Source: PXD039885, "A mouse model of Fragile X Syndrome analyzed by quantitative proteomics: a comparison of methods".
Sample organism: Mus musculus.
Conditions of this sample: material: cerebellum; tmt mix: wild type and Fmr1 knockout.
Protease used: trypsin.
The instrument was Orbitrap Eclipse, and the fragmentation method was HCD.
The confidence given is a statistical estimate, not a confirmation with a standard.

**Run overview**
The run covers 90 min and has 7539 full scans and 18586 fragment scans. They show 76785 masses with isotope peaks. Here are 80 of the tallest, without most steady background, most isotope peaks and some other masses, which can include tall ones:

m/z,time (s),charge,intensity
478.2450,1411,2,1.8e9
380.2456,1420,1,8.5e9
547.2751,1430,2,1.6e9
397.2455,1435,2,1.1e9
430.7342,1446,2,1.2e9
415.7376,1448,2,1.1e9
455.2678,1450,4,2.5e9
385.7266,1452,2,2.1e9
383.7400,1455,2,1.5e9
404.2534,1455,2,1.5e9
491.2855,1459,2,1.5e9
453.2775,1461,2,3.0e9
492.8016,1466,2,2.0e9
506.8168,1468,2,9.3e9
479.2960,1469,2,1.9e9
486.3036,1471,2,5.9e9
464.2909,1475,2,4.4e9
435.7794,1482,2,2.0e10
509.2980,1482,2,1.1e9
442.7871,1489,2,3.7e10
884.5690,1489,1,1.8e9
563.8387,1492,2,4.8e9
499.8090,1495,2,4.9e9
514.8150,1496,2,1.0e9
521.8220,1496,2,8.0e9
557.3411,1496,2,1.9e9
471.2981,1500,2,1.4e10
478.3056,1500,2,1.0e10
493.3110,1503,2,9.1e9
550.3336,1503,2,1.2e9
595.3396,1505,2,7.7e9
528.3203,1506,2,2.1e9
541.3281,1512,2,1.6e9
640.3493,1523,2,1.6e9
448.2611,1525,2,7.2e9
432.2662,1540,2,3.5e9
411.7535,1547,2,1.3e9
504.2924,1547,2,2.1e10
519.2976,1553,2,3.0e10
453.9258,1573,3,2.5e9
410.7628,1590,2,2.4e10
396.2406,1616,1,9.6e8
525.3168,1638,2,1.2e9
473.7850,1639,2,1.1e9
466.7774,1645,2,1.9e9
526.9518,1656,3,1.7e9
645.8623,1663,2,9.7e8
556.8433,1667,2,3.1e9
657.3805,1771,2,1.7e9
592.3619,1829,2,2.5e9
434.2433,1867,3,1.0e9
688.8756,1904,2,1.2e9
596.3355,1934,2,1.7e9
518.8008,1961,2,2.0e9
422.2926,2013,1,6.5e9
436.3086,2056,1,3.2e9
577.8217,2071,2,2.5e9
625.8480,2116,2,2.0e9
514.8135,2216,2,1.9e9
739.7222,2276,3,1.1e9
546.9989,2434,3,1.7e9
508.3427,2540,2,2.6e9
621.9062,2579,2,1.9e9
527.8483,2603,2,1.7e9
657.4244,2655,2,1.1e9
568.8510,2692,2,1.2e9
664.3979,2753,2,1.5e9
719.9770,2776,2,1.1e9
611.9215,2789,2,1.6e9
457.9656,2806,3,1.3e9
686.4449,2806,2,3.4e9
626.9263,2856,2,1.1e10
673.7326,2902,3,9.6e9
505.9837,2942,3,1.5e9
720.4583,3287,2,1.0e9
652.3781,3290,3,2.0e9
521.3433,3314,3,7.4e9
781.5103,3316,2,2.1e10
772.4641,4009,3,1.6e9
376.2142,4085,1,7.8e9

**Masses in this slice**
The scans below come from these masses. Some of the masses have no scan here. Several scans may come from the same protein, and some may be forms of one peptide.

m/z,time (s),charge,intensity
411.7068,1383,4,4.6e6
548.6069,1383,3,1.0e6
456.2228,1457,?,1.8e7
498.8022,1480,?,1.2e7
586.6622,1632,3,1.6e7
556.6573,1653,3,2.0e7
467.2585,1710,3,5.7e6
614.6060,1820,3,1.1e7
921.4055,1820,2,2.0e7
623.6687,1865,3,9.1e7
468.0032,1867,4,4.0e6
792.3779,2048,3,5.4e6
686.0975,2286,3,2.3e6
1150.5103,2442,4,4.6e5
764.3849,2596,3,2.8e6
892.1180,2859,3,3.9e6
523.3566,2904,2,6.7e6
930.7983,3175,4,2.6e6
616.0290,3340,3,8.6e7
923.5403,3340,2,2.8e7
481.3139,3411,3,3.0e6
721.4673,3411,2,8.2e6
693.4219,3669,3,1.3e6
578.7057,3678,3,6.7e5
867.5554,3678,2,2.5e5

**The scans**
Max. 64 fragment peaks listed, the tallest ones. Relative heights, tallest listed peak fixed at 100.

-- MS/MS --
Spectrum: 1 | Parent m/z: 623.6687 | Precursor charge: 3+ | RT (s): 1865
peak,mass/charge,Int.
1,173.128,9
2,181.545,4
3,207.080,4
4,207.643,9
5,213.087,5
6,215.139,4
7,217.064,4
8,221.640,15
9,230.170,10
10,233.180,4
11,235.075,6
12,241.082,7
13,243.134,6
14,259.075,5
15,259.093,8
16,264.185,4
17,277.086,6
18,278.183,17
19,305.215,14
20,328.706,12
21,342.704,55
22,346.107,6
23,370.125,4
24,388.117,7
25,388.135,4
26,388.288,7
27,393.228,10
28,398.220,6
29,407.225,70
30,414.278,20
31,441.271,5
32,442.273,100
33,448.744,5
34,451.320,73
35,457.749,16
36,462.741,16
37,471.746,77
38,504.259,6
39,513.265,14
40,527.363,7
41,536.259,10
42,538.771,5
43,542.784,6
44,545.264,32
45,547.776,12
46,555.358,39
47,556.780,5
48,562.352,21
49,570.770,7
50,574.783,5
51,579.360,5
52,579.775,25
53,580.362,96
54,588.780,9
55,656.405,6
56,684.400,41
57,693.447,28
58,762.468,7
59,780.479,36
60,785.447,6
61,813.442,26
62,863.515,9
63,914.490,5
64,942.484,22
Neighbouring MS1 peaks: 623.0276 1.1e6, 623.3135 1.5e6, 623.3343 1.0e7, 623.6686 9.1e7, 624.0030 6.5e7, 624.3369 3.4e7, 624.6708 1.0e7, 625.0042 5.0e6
Match: [TMTpro]-HLEEEM[Oxidation]SLEK[TMTpro]
Est. probability: 0.99
Lower-ranked matches: nothing close
Peak labels:
m/z 207.08: int(M[Oxidation]S-28)
m/z 215.14: int(LE-28)
m/z 217.06: int(M[Oxidation]S-18)
m/z 221.64: b1^2
m/z 235.08: int(M[Oxidation]S)
m/z 241.08: int(EE-18)
m/z 243.13: int(LE)
m/z 259.08: int(EM[Oxidation]-18)
m/z 259.09: int(EE)
m/z 277.09: int(EM[Oxidation])
m/z 278.18: b2^2
m/z 305.22: intact tag
m/z 342.70: b3^2
m/z 370.13: int(EEE-18)
m/z 388.14: int(EEE)
m/z 398.22: b4-18^2
m/z 407.23: b4^2
m/z 414.28: a1
m/z 442.27: b1
m/z 451.32: y1
m/z 462.74: b5-18^2
m/z 471.75: b5^2
m/z 527.36: a2
m/z 536.26: b6-18^2
m/z 545.26: b6^2
m/z 555.36: b2
m/z 562.35: y2-18
m/z 579.78: b7-18^2
m/z 580.36: y2
m/z 588.78: b7^2
m/z 656.41: a3
m/z 684.40: b3
m/z 693.45: y3
m/z 762.47: y4-18
m/z 780.48: y4
m/z 785.45: a4
m/z 813.44: b4
m/z 863.52: y5-64
m/z 914.49: a5
m/z 942.48: b5

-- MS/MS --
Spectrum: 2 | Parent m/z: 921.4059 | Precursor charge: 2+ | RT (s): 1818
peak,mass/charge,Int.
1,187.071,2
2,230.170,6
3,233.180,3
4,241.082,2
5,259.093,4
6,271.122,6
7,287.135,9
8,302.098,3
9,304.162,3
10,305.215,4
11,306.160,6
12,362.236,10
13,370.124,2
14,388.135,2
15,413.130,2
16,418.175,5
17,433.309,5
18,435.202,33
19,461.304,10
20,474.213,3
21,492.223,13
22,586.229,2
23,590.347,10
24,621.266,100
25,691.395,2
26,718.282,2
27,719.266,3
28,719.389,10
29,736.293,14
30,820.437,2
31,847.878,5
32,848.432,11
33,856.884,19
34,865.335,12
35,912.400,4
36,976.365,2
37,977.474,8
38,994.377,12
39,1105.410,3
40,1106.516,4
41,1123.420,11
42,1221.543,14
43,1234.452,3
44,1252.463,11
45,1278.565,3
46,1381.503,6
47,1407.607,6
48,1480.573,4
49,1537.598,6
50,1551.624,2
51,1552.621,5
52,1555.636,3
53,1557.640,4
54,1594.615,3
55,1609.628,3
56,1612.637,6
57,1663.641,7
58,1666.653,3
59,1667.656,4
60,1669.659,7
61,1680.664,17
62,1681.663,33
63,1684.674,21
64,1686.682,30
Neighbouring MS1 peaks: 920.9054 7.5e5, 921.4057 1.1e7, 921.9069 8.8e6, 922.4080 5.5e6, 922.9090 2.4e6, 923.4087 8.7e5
Match: [TMTpro]-GVEEEEEDGEMRE
Est. probability: 0.99
Lower-ranked matches: nothing close
Peak labels:
m/z 187.07: int(GE)
m/z 241.08: int(EE-18)
m/z 259.09: int(EE)
m/z 287.14: y2-17
m/z 302.10: int(EDG)
m/z 304.16: y2
m/z 305.22: intact tag
m/z 362.24: b1
m/z 370.12: int(EEE-18)
m/z 388.14: int(EEE)
m/z 418.18: y3-17
m/z 433.31: a2
m/z 435.20: y3
m/z 461.30: b2
m/z 474.21: int(GEMR)
m/z 590.35: b3
m/z 621.27: y5
m/z 691.40: a4
m/z 718.28: y6-18
m/z 719.27: y6-17
m/z 719.39: b4
m/z 736.29: y6
m/z 820.44: a5
m/z 847.88: b12^2
m/z 848.43: b5
m/z 865.34: y7
m/z 912.40: precursor-18^2
m/z 976.37: y8-18
m/z 977.47: b6
m/z 994.38: y8
m/z 1105.41: y9-18
m/z 1106.52: b7
m/z 1123.42: y9
m/z 1221.54: b8
m/z 1234.45: y10-18
m/z 1252.46: y10
m/z 1278.57: b9
m/z 1381.50: y11
m/z 1407.61: b10
m/z 1480.57: y12

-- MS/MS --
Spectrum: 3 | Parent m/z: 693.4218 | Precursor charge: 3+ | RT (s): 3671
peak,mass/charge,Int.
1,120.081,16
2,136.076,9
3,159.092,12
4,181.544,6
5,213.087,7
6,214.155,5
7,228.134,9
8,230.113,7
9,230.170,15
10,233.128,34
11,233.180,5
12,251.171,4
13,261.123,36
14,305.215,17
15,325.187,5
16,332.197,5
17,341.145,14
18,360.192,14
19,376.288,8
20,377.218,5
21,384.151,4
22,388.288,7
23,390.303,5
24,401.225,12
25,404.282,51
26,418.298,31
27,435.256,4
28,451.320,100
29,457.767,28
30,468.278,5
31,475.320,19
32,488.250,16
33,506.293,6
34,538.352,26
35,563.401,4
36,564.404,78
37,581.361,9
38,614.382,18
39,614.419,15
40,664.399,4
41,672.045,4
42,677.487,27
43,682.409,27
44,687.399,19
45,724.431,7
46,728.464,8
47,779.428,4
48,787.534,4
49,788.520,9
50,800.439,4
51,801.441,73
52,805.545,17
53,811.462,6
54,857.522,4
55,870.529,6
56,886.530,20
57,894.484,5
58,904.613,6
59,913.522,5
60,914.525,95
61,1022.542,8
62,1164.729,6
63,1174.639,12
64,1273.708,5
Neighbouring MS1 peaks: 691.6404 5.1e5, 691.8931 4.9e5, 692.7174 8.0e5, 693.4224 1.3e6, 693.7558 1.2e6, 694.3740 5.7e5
Match: [TMTpro]-IGPDNLPYVQILK[TMTpro]
Est. probability: 0.99
Lower-ranked matches: nothing close
Peak labels:
m/z 136.08: immonium Y
m/z 213.09: int(PD)
m/z 228.13: int(NL)
m/z 233.13: int(PY-28)
m/z 261.12: int(PY)
m/z 305.22: intact tag
m/z 325.19: int(NLP)
m/z 360.19: int(PYV)
m/z 384.15: int(GPDN)
m/z 390.30: a1
m/z 418.30: b1
m/z 451.32: y1
m/z 475.32: b2
m/z 488.25: int(NLPY)
m/z 564.40: y2
m/z 677.49: y3
m/z 687.40: b4
m/z 787.53: y4-18
m/z 788.52: y4-17
m/z 801.44: b5
m/z 805.55: y4
m/z 886.53: a6
m/z 904.61: y5
m/z 914.53: b6
m/z 1164.73: y7
m/z 1174.64: b8
m/z 1273.71: b9
Probable second peptide in the scan: [TMTpro]-VPLNQFDFSWSK[TMTpro] (3+, m/z 692.72): y2 538.35, b3 614.42, y3 724.43, b4 728.46, y4 811.46

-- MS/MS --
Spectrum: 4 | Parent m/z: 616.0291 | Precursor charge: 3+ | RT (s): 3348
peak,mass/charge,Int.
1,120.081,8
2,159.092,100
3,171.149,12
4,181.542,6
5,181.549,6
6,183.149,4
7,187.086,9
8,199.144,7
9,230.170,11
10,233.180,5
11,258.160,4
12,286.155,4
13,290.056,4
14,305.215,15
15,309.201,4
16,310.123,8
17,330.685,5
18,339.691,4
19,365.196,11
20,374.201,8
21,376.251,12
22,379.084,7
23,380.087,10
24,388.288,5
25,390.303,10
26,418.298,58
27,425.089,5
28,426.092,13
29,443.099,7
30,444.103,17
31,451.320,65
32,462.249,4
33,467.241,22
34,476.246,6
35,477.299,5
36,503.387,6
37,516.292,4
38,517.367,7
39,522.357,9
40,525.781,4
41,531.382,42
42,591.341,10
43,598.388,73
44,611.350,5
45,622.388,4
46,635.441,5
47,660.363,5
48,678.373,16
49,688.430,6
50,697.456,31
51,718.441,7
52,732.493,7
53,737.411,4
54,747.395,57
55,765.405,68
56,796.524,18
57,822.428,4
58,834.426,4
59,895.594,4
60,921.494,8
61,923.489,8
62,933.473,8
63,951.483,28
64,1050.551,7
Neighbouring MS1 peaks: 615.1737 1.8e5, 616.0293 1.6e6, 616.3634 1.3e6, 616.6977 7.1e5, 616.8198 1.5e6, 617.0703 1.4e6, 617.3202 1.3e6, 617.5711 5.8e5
Match: [TMTpro]-ATNSSWVVVFK[TMTpro]
Est. probability: 0.99
Lower-ranked matches: nothing close
Peak labels:
m/z 120.08: immonium F
m/z 159.09: immonium W
m/z 171.15: int(VV-28)
m/z 199.14: int(VV)
m/z 258.16: int(WV-28)
m/z 286.16: int(WV)
m/z 305.22: intact tag
m/z 376.25: b1
m/z 451.32: y1
m/z 477.30: b2
m/z 591.34: b3
m/z 598.39: y2
m/z 660.36: b4-18
m/z 678.37: b4
m/z 697.46: y3
m/z 737.41: a5
m/z 747.40: b5-18
m/z 765.41: b5
m/z 796.52: y4
m/z 895.59: y5
m/z 923.49: a6
m/z 933.47: b6-18
m/z 951.48: b6
m/z 1050.55: b7

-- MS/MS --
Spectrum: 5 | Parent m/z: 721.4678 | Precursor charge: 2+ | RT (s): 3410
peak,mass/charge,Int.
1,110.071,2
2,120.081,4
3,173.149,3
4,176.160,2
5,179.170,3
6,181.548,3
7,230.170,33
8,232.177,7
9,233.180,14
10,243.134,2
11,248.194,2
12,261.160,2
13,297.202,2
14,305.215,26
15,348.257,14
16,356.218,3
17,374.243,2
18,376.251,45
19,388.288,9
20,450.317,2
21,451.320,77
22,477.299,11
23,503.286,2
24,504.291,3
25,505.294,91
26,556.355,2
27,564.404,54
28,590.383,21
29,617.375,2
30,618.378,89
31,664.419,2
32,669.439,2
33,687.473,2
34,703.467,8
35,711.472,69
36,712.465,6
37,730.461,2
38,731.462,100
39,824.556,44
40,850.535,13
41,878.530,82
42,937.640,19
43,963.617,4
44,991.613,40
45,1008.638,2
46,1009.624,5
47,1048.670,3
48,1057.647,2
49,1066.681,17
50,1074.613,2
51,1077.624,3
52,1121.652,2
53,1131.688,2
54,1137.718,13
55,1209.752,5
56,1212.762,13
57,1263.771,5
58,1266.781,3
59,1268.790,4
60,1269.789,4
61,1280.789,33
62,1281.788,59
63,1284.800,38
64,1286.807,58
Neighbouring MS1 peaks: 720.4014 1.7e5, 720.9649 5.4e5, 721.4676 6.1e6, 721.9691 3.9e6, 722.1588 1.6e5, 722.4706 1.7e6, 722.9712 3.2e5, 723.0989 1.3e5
Match: [TMTpro]-AEILFLK[TMTpro]
Est. probability: 0.99
Lower-ranked matches: nothing close
Peak labels:
m/z 120.08: immonium F
m/z 243.13: int(EI)
m/z 261.16: int(LF)
m/z 305.22: intact tag
m/z 348.26: a1
m/z 356.22: int(EIL)
m/z 374.24: int(ILF)
m/z 376.25: b1
m/z 451.32: y1
m/z 477.30: a2
m/z 503.29: int(EILF)
m/z 505.29: b2
m/z 564.40: y2
m/z 590.38: a3
m/z 618.38: b3
m/z 703.47: a4
m/z 711.47: y3
m/z 712.47: precursor-18^2
m/z 731.46: b4
m/z 824.56: y4
m/z 850.54: a5
m/z 878.53: b5
m/z 937.64: y5
m/z 963.62: a6
m/z 991.61: b6
m/z 1048.67: y6-18
m/z 1066.68: y6

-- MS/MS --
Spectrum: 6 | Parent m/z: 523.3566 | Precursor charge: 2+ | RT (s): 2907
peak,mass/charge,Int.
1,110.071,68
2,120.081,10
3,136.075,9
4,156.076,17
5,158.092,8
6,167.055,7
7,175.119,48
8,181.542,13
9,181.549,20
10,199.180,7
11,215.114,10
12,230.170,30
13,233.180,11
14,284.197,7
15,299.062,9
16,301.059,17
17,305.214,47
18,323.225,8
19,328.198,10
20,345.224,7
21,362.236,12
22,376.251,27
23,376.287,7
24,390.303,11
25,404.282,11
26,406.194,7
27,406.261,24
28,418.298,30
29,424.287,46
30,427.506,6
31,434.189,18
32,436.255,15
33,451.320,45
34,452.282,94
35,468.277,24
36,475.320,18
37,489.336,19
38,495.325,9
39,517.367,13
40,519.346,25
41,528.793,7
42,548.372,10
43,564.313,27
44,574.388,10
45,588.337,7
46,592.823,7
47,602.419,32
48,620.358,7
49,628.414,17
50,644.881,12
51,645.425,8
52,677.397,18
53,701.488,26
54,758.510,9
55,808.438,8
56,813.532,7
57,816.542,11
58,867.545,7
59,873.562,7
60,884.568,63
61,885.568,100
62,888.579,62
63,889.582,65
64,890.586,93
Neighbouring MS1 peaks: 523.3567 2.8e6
Match: [TMTpro]-IAIVLGR
Est. probability: 0.98
Lower-ranked matches: nothing close
Peak labels:
m/z 158.09: y1-17
m/z 175.12: y1
m/z 215.11: y2-17
m/z 305.21: intact tag
m/z 328.20: y3-17
m/z 345.22: y3
m/z 390.30: a1
m/z 418.30: b1
m/z 489.34: b2
m/z 602.42: b3
m/z 628.41: y6
m/z 701.49: b4

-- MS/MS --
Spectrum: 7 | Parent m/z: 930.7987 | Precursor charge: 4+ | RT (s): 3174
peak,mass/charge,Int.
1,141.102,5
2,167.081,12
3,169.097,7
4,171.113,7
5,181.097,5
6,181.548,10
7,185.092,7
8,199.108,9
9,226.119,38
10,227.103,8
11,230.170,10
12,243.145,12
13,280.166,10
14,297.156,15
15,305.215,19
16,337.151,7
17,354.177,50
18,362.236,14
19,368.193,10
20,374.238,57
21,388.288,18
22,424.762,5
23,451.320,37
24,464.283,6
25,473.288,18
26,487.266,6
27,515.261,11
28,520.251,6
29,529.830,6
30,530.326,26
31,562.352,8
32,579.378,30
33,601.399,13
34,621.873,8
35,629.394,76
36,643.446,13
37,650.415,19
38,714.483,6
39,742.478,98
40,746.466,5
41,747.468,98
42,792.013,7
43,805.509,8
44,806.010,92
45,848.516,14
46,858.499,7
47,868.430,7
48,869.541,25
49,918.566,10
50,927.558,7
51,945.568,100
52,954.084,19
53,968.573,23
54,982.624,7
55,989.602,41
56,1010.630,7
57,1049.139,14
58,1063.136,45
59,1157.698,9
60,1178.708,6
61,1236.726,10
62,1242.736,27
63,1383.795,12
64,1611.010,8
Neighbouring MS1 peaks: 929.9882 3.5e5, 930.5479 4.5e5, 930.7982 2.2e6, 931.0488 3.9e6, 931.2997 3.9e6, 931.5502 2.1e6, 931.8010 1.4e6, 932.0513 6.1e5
Match: [TMTpro]-GPAVLPEPLK[TMTpro]PQAAFPQQPSLPTPAQK[TMTpro]
Est. probability: 0.99
Lower-ranked matches: nothing close
Peak labels:
m/z 141.10: int(PA-28)
m/z 167.08: int(PS-18)
m/z 169.10: int(PA)
m/z 171.11: int(AV)
m/z 181.10: int(PT-18)
m/z 185.09: int(PS)
m/z 199.11: int(PT)
m/z 226.12: int(PQ)
m/z 227.10: int(PE)
m/z 297.16: int(PQA)
m/z 305.22: intact tag
m/z 354.18: int(PQQ)
m/z 362.24: b1
m/z 368.19: int(PQAA)
m/z 374.24: y4^2
m/z 424.76: y5^2
m/z 451.32: y1
m/z 464.28: y6-18^2
m/z 473.29: y6^2
m/z 515.26: int(PQAAF)
m/z 529.83: y7^2
m/z 530.33: b3
m/z 562.35: y2-17
m/z 579.38: y2
m/z 601.40: a4
m/z 621.87: y9^2
m/z 629.39: b4
m/z 643.45: int(PLK[TMTpro])
m/z 650.42: y3
m/z 714.48: a5
m/z 742.48: b5
m/z 747.47: y4
m/z 806.01: b10^2
m/z 848.52: y5
m/z 869.54: int(PEPLK[TMTpro])
m/z 918.57: b12^2
m/z 927.56: y6-18
m/z 945.57: y6
m/z 954.08: b13^2
m/z 968.57: b7
m/z 989.60: b14^2
m/z 1063.14: b15^2
m/z 1178.71: b9
m/z 1242.74: y9
m/z 1611.01: b10

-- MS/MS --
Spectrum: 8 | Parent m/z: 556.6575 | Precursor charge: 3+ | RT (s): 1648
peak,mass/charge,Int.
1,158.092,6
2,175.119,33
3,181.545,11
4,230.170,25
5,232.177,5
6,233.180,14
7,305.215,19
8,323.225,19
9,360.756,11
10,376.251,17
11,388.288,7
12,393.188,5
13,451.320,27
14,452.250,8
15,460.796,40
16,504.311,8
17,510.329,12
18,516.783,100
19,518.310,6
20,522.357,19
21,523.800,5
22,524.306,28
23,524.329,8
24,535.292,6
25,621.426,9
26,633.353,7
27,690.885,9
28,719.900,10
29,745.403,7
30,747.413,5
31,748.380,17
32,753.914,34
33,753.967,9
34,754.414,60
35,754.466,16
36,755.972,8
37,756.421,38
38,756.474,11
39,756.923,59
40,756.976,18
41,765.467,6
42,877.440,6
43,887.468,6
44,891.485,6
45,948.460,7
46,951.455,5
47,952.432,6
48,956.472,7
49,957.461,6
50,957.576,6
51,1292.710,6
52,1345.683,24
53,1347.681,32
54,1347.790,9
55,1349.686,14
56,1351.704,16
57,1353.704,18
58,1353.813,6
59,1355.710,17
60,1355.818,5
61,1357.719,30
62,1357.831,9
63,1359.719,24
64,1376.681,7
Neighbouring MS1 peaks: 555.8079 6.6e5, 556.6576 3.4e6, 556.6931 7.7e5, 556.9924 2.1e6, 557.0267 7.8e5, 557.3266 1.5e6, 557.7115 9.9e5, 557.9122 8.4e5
Match: [TMTpro]-AQEDAEK[TMTpro]LR
Est. probability: 0.99
Lower-ranked matches: nothing close
Peak labels:
m/z 158.09: y1-17
m/z 175.12: y1
m/z 305.22: intact tag
m/z 360.76: y3^2
m/z 376.25: b1
m/z 460.80: y5^2
m/z 504.31: b2
m/z 518.31: y6^2
m/z 633.35: b3
m/z 690.89: b7^2
m/z 748.38: b4
m/z 948.46: b6
m/z 1292.71: y8

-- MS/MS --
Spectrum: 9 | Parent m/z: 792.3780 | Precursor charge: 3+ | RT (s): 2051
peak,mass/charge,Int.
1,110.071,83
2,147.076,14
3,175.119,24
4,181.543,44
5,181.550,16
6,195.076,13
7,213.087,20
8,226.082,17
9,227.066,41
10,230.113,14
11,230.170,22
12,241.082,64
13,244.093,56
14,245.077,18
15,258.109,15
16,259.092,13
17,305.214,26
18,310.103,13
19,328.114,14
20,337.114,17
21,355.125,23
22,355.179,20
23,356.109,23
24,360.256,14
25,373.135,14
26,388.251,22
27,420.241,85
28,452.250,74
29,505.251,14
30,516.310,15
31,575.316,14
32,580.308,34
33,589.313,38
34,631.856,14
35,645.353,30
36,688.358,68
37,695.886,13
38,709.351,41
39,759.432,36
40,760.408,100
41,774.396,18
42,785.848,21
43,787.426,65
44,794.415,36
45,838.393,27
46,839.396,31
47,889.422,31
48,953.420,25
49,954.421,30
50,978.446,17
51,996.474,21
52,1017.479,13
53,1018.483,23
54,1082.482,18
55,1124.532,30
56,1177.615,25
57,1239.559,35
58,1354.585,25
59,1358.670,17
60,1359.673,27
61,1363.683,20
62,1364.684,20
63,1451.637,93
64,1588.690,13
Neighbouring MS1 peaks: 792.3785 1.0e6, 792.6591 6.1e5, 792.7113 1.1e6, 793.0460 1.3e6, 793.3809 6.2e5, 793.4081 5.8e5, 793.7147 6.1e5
Match: [TMTpro]-DPNGVHPDDQSDSNASFLR
Est. probability: 0.99
Lower-ranked matches: nothing close
Peak labels:
m/z 110.07: immonium H
m/z 175.12: y1
m/z 305.21: intact tag
m/z 328.11: int(PDD)
m/z 420.24: b1
m/z 505.25: int(PNGVH)
m/z 688.36: b4
m/z 759.43: a5
m/z 785.85: y14-18^2
m/z 787.43: b5
m/z 794.42: y7
m/z 978.45: y18^2
m/z 996.47: y9
m/z 1124.53: y10
m/z 1239.56: y11
m/z 1354.59: y12
m/z 1451.64: y13
m/z 1588.69: y14

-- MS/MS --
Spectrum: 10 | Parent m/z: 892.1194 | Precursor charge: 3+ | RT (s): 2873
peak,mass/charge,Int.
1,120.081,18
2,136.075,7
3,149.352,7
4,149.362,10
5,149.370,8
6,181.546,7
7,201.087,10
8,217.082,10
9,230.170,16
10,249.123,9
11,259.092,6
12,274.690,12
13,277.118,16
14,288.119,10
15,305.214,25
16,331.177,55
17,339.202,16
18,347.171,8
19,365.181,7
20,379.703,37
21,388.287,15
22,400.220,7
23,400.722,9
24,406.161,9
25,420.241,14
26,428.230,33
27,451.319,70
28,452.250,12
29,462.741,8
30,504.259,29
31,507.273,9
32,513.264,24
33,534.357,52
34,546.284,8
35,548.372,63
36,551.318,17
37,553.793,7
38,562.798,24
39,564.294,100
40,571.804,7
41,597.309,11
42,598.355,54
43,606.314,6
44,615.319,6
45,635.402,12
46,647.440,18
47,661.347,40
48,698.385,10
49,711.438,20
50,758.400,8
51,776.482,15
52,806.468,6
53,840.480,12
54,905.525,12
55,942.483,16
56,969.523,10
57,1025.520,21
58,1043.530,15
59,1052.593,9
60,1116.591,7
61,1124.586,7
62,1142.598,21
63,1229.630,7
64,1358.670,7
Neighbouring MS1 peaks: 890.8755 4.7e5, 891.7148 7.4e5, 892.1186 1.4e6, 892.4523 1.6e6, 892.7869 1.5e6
Match: [TMTpro]-DSGPPPSTVSEAEFEEIM[Oxidation]K[TMTpro]
Est. probability: 0.99
Lower-ranked matches: nothing close
Peak labels:
m/z 120.08: immonium F
m/z 288.12: int(SEA)
m/z 305.21: intact tag
m/z 406.16: int(EFE)
m/z 420.24: b1
m/z 451.32: y1
m/z 507.27: b2
m/z 534.36: y2-64
m/z 546.28: b3-18
m/z 564.29: b3
m/z 598.36: y2
m/z 647.44: y3-64
m/z 661.35: b4
m/z 711.44: y3
m/z 758.40: b5
m/z 776.48: y4-64
m/z 840.48: y4
m/z 905.53: y5-64
m/z 942.48: b7
m/z 969.52: y5
m/z 1025.52: b8-18
m/z 1043.53: b8
m/z 1052.59: y6-64
m/z 1116.59: y6
m/z 1124.59: b9-18
m/z 1142.60: b9
m/z 1229.63: b10
m/z 1358.67: b11

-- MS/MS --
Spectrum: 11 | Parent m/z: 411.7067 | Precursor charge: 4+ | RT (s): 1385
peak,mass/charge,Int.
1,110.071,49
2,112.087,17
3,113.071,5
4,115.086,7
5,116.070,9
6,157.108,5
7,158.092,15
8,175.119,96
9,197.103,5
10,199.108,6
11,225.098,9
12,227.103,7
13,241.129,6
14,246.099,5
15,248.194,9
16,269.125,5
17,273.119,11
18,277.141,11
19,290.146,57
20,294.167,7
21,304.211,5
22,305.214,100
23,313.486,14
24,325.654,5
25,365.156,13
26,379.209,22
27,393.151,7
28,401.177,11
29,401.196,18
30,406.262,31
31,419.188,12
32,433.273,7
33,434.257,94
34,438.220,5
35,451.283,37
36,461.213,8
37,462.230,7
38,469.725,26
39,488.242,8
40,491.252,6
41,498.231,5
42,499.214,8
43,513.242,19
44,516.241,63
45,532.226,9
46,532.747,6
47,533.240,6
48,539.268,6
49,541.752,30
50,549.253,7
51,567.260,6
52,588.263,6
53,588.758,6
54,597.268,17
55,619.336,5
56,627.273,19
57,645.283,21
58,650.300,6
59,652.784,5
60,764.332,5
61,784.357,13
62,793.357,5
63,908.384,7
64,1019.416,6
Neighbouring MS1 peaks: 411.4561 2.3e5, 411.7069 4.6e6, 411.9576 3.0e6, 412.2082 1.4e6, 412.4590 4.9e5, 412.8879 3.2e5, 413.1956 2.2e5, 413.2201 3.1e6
Match: [TMTpro]-EQGSHREPEDR
Est. probability: 0.99
Lower-ranked matches: nothing close
Peak labels:
m/z 110.07: immonium H
m/z 112.09: immonium R-17
m/z 157.11: y1-18
m/z 158.09: y1-17
m/z 175.12: y1
m/z 197.10: int(SH-28)
m/z 199.11: int(EP-28)
m/z 225.10: int(SH)
m/z 227.10: int(EP)
m/z 273.12: y2-17
m/z 290.15: y2
m/z 294.17: int(HR)
m/z 305.21: intact tag
m/z 313.49: y7^3
m/z 401.18: y3-18
m/z 401.20: y6^2
m/z 406.26: a1
m/z 419.19: y3
m/z 434.26: b1
m/z 438.22: int(GSHR)
m/z 461.21: y7-17^2
m/z 469.73: y7^2
m/z 498.23: y4-18
m/z 499.21: y4-17
m/z 513.24: y8^2
m/z 516.24: y4
m/z 532.75: y9-18^2
m/z 533.24: y9-17^2
m/z 541.75: y9^2
m/z 597.27: y10-17^2
m/z 619.34: b3
m/z 627.27: y5-18
m/z 645.28: y5
m/z 784.36: y6-17

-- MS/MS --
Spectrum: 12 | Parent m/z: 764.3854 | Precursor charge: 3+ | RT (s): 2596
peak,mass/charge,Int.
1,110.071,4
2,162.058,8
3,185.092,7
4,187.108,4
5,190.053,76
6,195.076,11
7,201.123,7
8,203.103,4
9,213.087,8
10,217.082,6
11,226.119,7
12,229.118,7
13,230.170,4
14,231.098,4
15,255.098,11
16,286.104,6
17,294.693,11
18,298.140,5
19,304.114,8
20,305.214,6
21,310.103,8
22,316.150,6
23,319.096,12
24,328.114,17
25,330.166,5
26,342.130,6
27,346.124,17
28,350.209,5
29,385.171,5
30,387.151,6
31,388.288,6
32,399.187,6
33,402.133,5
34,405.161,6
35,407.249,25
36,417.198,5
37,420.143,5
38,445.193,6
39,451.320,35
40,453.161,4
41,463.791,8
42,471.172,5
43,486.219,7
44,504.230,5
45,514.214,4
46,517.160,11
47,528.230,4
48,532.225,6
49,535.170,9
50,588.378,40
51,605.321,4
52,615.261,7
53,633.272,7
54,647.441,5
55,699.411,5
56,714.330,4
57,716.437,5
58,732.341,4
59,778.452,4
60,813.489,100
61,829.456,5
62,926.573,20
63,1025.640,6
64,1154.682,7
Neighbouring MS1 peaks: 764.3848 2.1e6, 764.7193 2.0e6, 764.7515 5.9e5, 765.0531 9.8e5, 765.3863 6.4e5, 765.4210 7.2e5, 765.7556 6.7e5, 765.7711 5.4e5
Match: [Acetyl]-M[Oxidation]ETDVTSDTVEVLPQHK[TMTpro]
Est. probability: 0.99
Lower-ranked matches: nothing close
Peak labels:
m/z 110.07: immonium H
m/z 162.06: a1
m/z 190.05: b1
m/z 201.12: int(VT)
m/z 203.10: int(ET-28)
m/z 213.09: int(ET-18)
m/z 217.08: int(TD)
m/z 226.12: int(PQ)
m/z 229.12: int(VE)
m/z 231.10: int(ET)
m/z 255.10: b2-64
m/z 286.10: int(TSD-18)
m/z 294.69: y2^2
m/z 298.14: int(TDV-18)
m/z 304.11: int(TSD)
m/z 305.21: intact tag
m/z 316.15: int(TDV)
m/z 319.10: b2
m/z 328.11: int(ETD-18)
m/z 330.17: int(TVE)
m/z 346.12: int(ETD)
m/z 350.21: y3-17^2
m/z 402.13: b3-18
m/z 405.16: int(TSDT)
m/z 407.25: y4^2
m/z 417.20: int(TDVT)
m/z 420.14: b3
m/z 445.19: int(ETDV)
m/z 451.32: y1
m/z 463.79: y5^2
m/z 471.17: b4-64
m/z 517.16: b4-18
m/z 535.17: b4
m/z 588.38: y2
m/z 699.41: y3-17
m/z 716.44: y3
m/z 813.49: y4
m/z 829.46: y12^2
m/z 926.57: y5
m/z 1025.64: y6
m/z 1154.68: y7

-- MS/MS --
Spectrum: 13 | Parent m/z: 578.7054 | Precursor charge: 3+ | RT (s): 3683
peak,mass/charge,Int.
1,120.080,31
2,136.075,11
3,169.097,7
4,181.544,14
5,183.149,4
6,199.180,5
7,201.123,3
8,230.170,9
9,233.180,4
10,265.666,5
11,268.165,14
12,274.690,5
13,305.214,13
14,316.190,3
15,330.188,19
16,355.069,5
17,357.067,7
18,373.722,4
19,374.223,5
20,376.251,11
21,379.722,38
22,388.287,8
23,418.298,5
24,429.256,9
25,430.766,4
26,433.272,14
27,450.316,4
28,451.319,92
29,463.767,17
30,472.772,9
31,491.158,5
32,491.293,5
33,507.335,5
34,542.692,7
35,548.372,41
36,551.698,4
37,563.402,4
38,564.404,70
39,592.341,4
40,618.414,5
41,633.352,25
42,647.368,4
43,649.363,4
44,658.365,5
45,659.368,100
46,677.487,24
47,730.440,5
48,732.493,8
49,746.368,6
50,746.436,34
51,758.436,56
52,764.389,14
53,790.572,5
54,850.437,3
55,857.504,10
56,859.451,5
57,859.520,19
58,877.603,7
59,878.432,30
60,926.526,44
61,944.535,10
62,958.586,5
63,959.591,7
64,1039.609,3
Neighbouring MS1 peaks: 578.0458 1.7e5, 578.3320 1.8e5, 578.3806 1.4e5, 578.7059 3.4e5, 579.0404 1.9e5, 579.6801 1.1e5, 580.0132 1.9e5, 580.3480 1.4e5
Match: [TMTpro]-AGPEVVSLLLK[TMTpro]
Est. probability: 0.99
Lower-ranked matches: nothing close
Peak labels:
m/z 201.12: int(SL)
m/z 305.21: intact tag
m/z 376.25: b1
m/z 433.27: b2
m/z 451.32: y1
m/z 564.40: y2
m/z 659.37: b4
m/z 677.49: y3
m/z 730.44: a5
m/z 758.44: b5
m/z 790.57: y4
m/z 857.50: b6
m/z 877.60: y5
m/z 926.53: b7-18
m/z 944.54: b7
m/z 1039.61: b8-18

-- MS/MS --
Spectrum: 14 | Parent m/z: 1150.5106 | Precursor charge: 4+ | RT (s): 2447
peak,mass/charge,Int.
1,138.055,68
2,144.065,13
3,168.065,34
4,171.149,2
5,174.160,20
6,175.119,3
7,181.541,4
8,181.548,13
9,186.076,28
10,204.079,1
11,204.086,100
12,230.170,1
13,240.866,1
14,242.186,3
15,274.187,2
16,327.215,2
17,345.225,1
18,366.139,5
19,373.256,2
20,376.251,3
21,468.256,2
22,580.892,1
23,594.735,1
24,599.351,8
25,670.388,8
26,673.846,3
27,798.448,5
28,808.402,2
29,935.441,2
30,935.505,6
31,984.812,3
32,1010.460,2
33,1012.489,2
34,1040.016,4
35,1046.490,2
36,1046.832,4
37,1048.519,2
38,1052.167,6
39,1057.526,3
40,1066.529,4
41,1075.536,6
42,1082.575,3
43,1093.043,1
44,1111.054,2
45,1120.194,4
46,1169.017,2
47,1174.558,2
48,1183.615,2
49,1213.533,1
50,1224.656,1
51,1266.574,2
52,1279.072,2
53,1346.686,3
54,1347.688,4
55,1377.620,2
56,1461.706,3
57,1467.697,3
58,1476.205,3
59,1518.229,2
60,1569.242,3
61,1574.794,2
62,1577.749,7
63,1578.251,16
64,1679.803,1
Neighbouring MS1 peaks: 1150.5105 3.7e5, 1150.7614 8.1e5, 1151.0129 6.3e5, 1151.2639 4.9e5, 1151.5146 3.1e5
Match: [TMTpro]-ANDSDQGANAEIDYTFHQAPEVVR plus an N-glycan near 1648 Da; its composition is open
Est. probability: 0.90
Lower-ranked matches: nothing close
Peak labels:
m/z 138.06: HexNAc fragment oxonium
m/z 144.07: HexNAc fragment oxonium
m/z 168.07: HexNAc-2H2O oxonium
m/z 175.12: y1
m/z 186.08: HexNAc-H2O oxonium
m/z 204.09: HexNAc oxonium
m/z 274.19: y2
m/z 366.14: HexHexNAc oxonium
m/z 373.26: y3
m/z 376.25: b1
m/z 468.26: y8^2
m/z 599.35: y5
m/z 670.39: y6
m/z 673.85: y11^2
m/z 798.45: y7
m/z 935.44: b6
m/z 935.51: y8
m/z 1052.17: Y1^3
m/z 1082.58: y9
m/z 1183.62: y10
m/z 1346.69: y11
m/z 1347.69: y11 M+1
m/z 1377.62: b11
m/z 1461.71: y12
m/z 1476.21: Y0^2
m/z 1574.79: y13
m/z 1577.75: Y1^2
m/z 1578.25: Y1^2 M+1

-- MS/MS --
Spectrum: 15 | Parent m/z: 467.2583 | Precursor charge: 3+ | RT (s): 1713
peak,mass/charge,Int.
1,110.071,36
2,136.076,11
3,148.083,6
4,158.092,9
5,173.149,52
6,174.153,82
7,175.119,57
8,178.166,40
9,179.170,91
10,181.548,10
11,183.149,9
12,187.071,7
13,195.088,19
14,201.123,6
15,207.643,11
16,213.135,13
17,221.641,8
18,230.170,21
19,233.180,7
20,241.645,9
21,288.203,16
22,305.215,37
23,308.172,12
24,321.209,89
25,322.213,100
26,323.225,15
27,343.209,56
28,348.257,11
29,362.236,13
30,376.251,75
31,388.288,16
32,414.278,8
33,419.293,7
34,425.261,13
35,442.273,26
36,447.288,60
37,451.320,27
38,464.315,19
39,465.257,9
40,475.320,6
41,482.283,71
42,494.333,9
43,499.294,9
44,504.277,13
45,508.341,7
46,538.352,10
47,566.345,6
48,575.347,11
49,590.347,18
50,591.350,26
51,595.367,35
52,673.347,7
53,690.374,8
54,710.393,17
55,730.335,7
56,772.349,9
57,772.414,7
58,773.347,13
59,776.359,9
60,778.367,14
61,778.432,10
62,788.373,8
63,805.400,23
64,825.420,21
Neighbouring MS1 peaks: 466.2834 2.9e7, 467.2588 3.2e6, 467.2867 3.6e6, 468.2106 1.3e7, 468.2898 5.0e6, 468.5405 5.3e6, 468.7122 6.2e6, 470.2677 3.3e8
Match: [TMTpro]-AAQDDLGHLR
Est. probability: 0.99
Lower-ranked matches: nothing close
Peak labels:
m/z 110.07: immonium H
m/z 158.09: y1-17
m/z 175.12: y1
m/z 213.14: y3^2
m/z 241.65: y4^2
m/z 288.20: y2
m/z 305.22: intact tag
m/z 308.17: int(LGH)
m/z 348.26: a1
m/z 376.25: b1
m/z 419.29: a2
m/z 425.26: y3
m/z 447.29: b2
m/z 465.26: y4-17
m/z 482.28: y4
m/z 575.35: b3
m/z 595.37: y5
m/z 673.35: b4-17
m/z 690.37: b4
m/z 710.39: y6
m/z 788.37: b5-17
m/z 805.40: b5
m/z 825.42: y7

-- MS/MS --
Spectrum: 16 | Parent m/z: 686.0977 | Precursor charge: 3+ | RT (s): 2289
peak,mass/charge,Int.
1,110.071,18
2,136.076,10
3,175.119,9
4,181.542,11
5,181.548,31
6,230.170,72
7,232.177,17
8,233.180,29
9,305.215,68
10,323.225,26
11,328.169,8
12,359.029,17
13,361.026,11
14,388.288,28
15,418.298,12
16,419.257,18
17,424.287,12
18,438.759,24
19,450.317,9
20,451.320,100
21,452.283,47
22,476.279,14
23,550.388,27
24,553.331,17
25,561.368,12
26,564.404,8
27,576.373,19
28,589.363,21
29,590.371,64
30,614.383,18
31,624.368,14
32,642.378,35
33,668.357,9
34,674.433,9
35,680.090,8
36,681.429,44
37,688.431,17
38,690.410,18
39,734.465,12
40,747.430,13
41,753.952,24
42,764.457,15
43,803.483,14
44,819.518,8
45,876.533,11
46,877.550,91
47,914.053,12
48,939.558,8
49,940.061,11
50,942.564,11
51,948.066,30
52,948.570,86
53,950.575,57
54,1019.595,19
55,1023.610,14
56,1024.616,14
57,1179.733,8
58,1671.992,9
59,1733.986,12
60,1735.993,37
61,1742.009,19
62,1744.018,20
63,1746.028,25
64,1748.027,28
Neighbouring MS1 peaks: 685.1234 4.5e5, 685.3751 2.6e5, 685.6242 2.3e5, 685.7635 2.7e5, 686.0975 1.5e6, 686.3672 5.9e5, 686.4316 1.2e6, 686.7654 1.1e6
Match: [TMTpro]-NGLTGK[TMTpro]PVMVK[TMTpro]
Est. probability: 0.99
Lower-ranked matches: nothing close
Peak labels:
m/z 305.22: intact tag
m/z 328.17: int(PVM)
m/z 419.26: b1
m/z 451.32: y1
m/z 476.28: b2
m/z 550.39: y2
m/z 561.37: a3
m/z 589.36: b3
m/z 590.37: b6^2
m/z 680.09: precursor-18^3
m/z 681.43: y3
m/z 688.43: b8^2
m/z 690.41: b4
m/z 734.47: y8^2
m/z 747.43: b5
m/z 753.95: b9^2
m/z 803.48: b10^2
m/z 819.52: y10^2
m/z 877.55: y5
m/z 1179.73: b6

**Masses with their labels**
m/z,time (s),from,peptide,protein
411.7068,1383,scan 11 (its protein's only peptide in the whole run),[TMTpro]-EQGSHREPEDR,Cwc22 (rests on one peptide)
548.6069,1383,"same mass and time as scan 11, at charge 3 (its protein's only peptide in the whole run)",[TMTpro]-EQGSHREPEDR,Cwc22 (rests on one peptide)
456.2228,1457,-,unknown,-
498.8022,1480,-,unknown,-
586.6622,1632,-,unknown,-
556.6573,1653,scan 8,[TMTpro]-AQEDAEK[TMTpro]LR,Rabep1
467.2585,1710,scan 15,[TMTpro]-AAQDDLGHLR,Rabep1
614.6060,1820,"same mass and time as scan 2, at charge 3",[TMTpro]-GVEEEEEDGEMRE,Snrpf
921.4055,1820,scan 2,[TMTpro]-GVEEEEEDGEMRE,Snrpf
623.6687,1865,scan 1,[TMTpro]-HLEEEM[Oxidation]SLEK[TMTpro],Synj1
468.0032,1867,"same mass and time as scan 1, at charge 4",[TMTpro]-HLEEEM[Oxidation]SLEK[TMTpro],Synj1
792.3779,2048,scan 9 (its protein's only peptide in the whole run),[TMTpro]-DPNGVHPDDQSDSNASFLR,Ank2 (rests on one peptide)
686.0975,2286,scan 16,[TMTpro]-NGLTGK[TMTpro]PVMVK[TMTpro],Snrpf
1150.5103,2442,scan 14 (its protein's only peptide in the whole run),"[TMTpro]-ANDSDQGANAEIDYTFHQAPEVVR with an N-glycan of about 1648 Da, composition not settled",Pcdh1 (rests on one peptide)
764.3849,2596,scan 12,[Acetyl]-M[Oxidation]ETDVTSDTVEVLPQHK[TMTpro],Acad11
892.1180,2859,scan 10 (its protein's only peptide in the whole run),[TMTpro]-DSGPPPSTVSEAEFEEIM[Oxidation]K[TMTpro],Cpsf7 (rests on one peptide)
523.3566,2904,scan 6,[TMTpro]-IAIVLGR,Acad11 (or a close relative)
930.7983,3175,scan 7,[TMTpro]-GPAVLPEPLK[TMTpro]PQAAFPQQPSLPTPAQK[TMTpro],Synj1
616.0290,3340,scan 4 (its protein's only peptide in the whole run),[TMTpro]-ATNSSWVVVFK[TMTpro],Snap91 (rests on one peptide)
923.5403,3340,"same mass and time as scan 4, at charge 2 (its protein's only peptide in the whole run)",[TMTpro]-ATNSSWVVVFK[TMTpro],Snap91 (rests on one peptide)
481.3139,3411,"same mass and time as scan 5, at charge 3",[TMTpro]-AEILFLK[TMTpro],Rabep1
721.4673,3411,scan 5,[TMTpro]-AEILFLK[TMTpro],Rabep1
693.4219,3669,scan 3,[TMTpro]-IGPDNLPYVQILK[TMTpro],Fgfr1
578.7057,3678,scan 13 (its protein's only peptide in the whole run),[TMTpro]-AGPEVVSLLLK[TMTpro],Ankrd34b (rests on one peptide)
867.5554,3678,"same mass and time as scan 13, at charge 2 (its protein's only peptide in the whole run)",[TMTpro]-AGPEVVSLLLK[TMTpro],Ankrd34b (rests on one peptide)

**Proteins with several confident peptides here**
- Scans 1 and 7: 2 peptides of Synaptojanin-1 (Synj1, Q8CHC4). These scans cover residues 976-985 and 1230-1256 of its 1574 residues.
- Scans 2 and 16: 2 peptides of Small nuclear ribonucleoprotein F (Snrpf, P62307). These scans cover residues 12-22 and 74-86 of its 86 residues.
- Scans 5, 8 and 15: 3 peptides of Rab GTPase-binding effector protein 1 (Rabep1, O35551). These scans cover residues 66-75, 177-185 and 704-710 of its 862 residues.
- Scans 6 and 12: 2 peptides of Acyl-CoA dehydrogenase family member 11 (Acad11, Q80XL6). These scans cover residues 1-17 and 548-554 of its 779 residues. 1 of the peptides could also come from a close relative.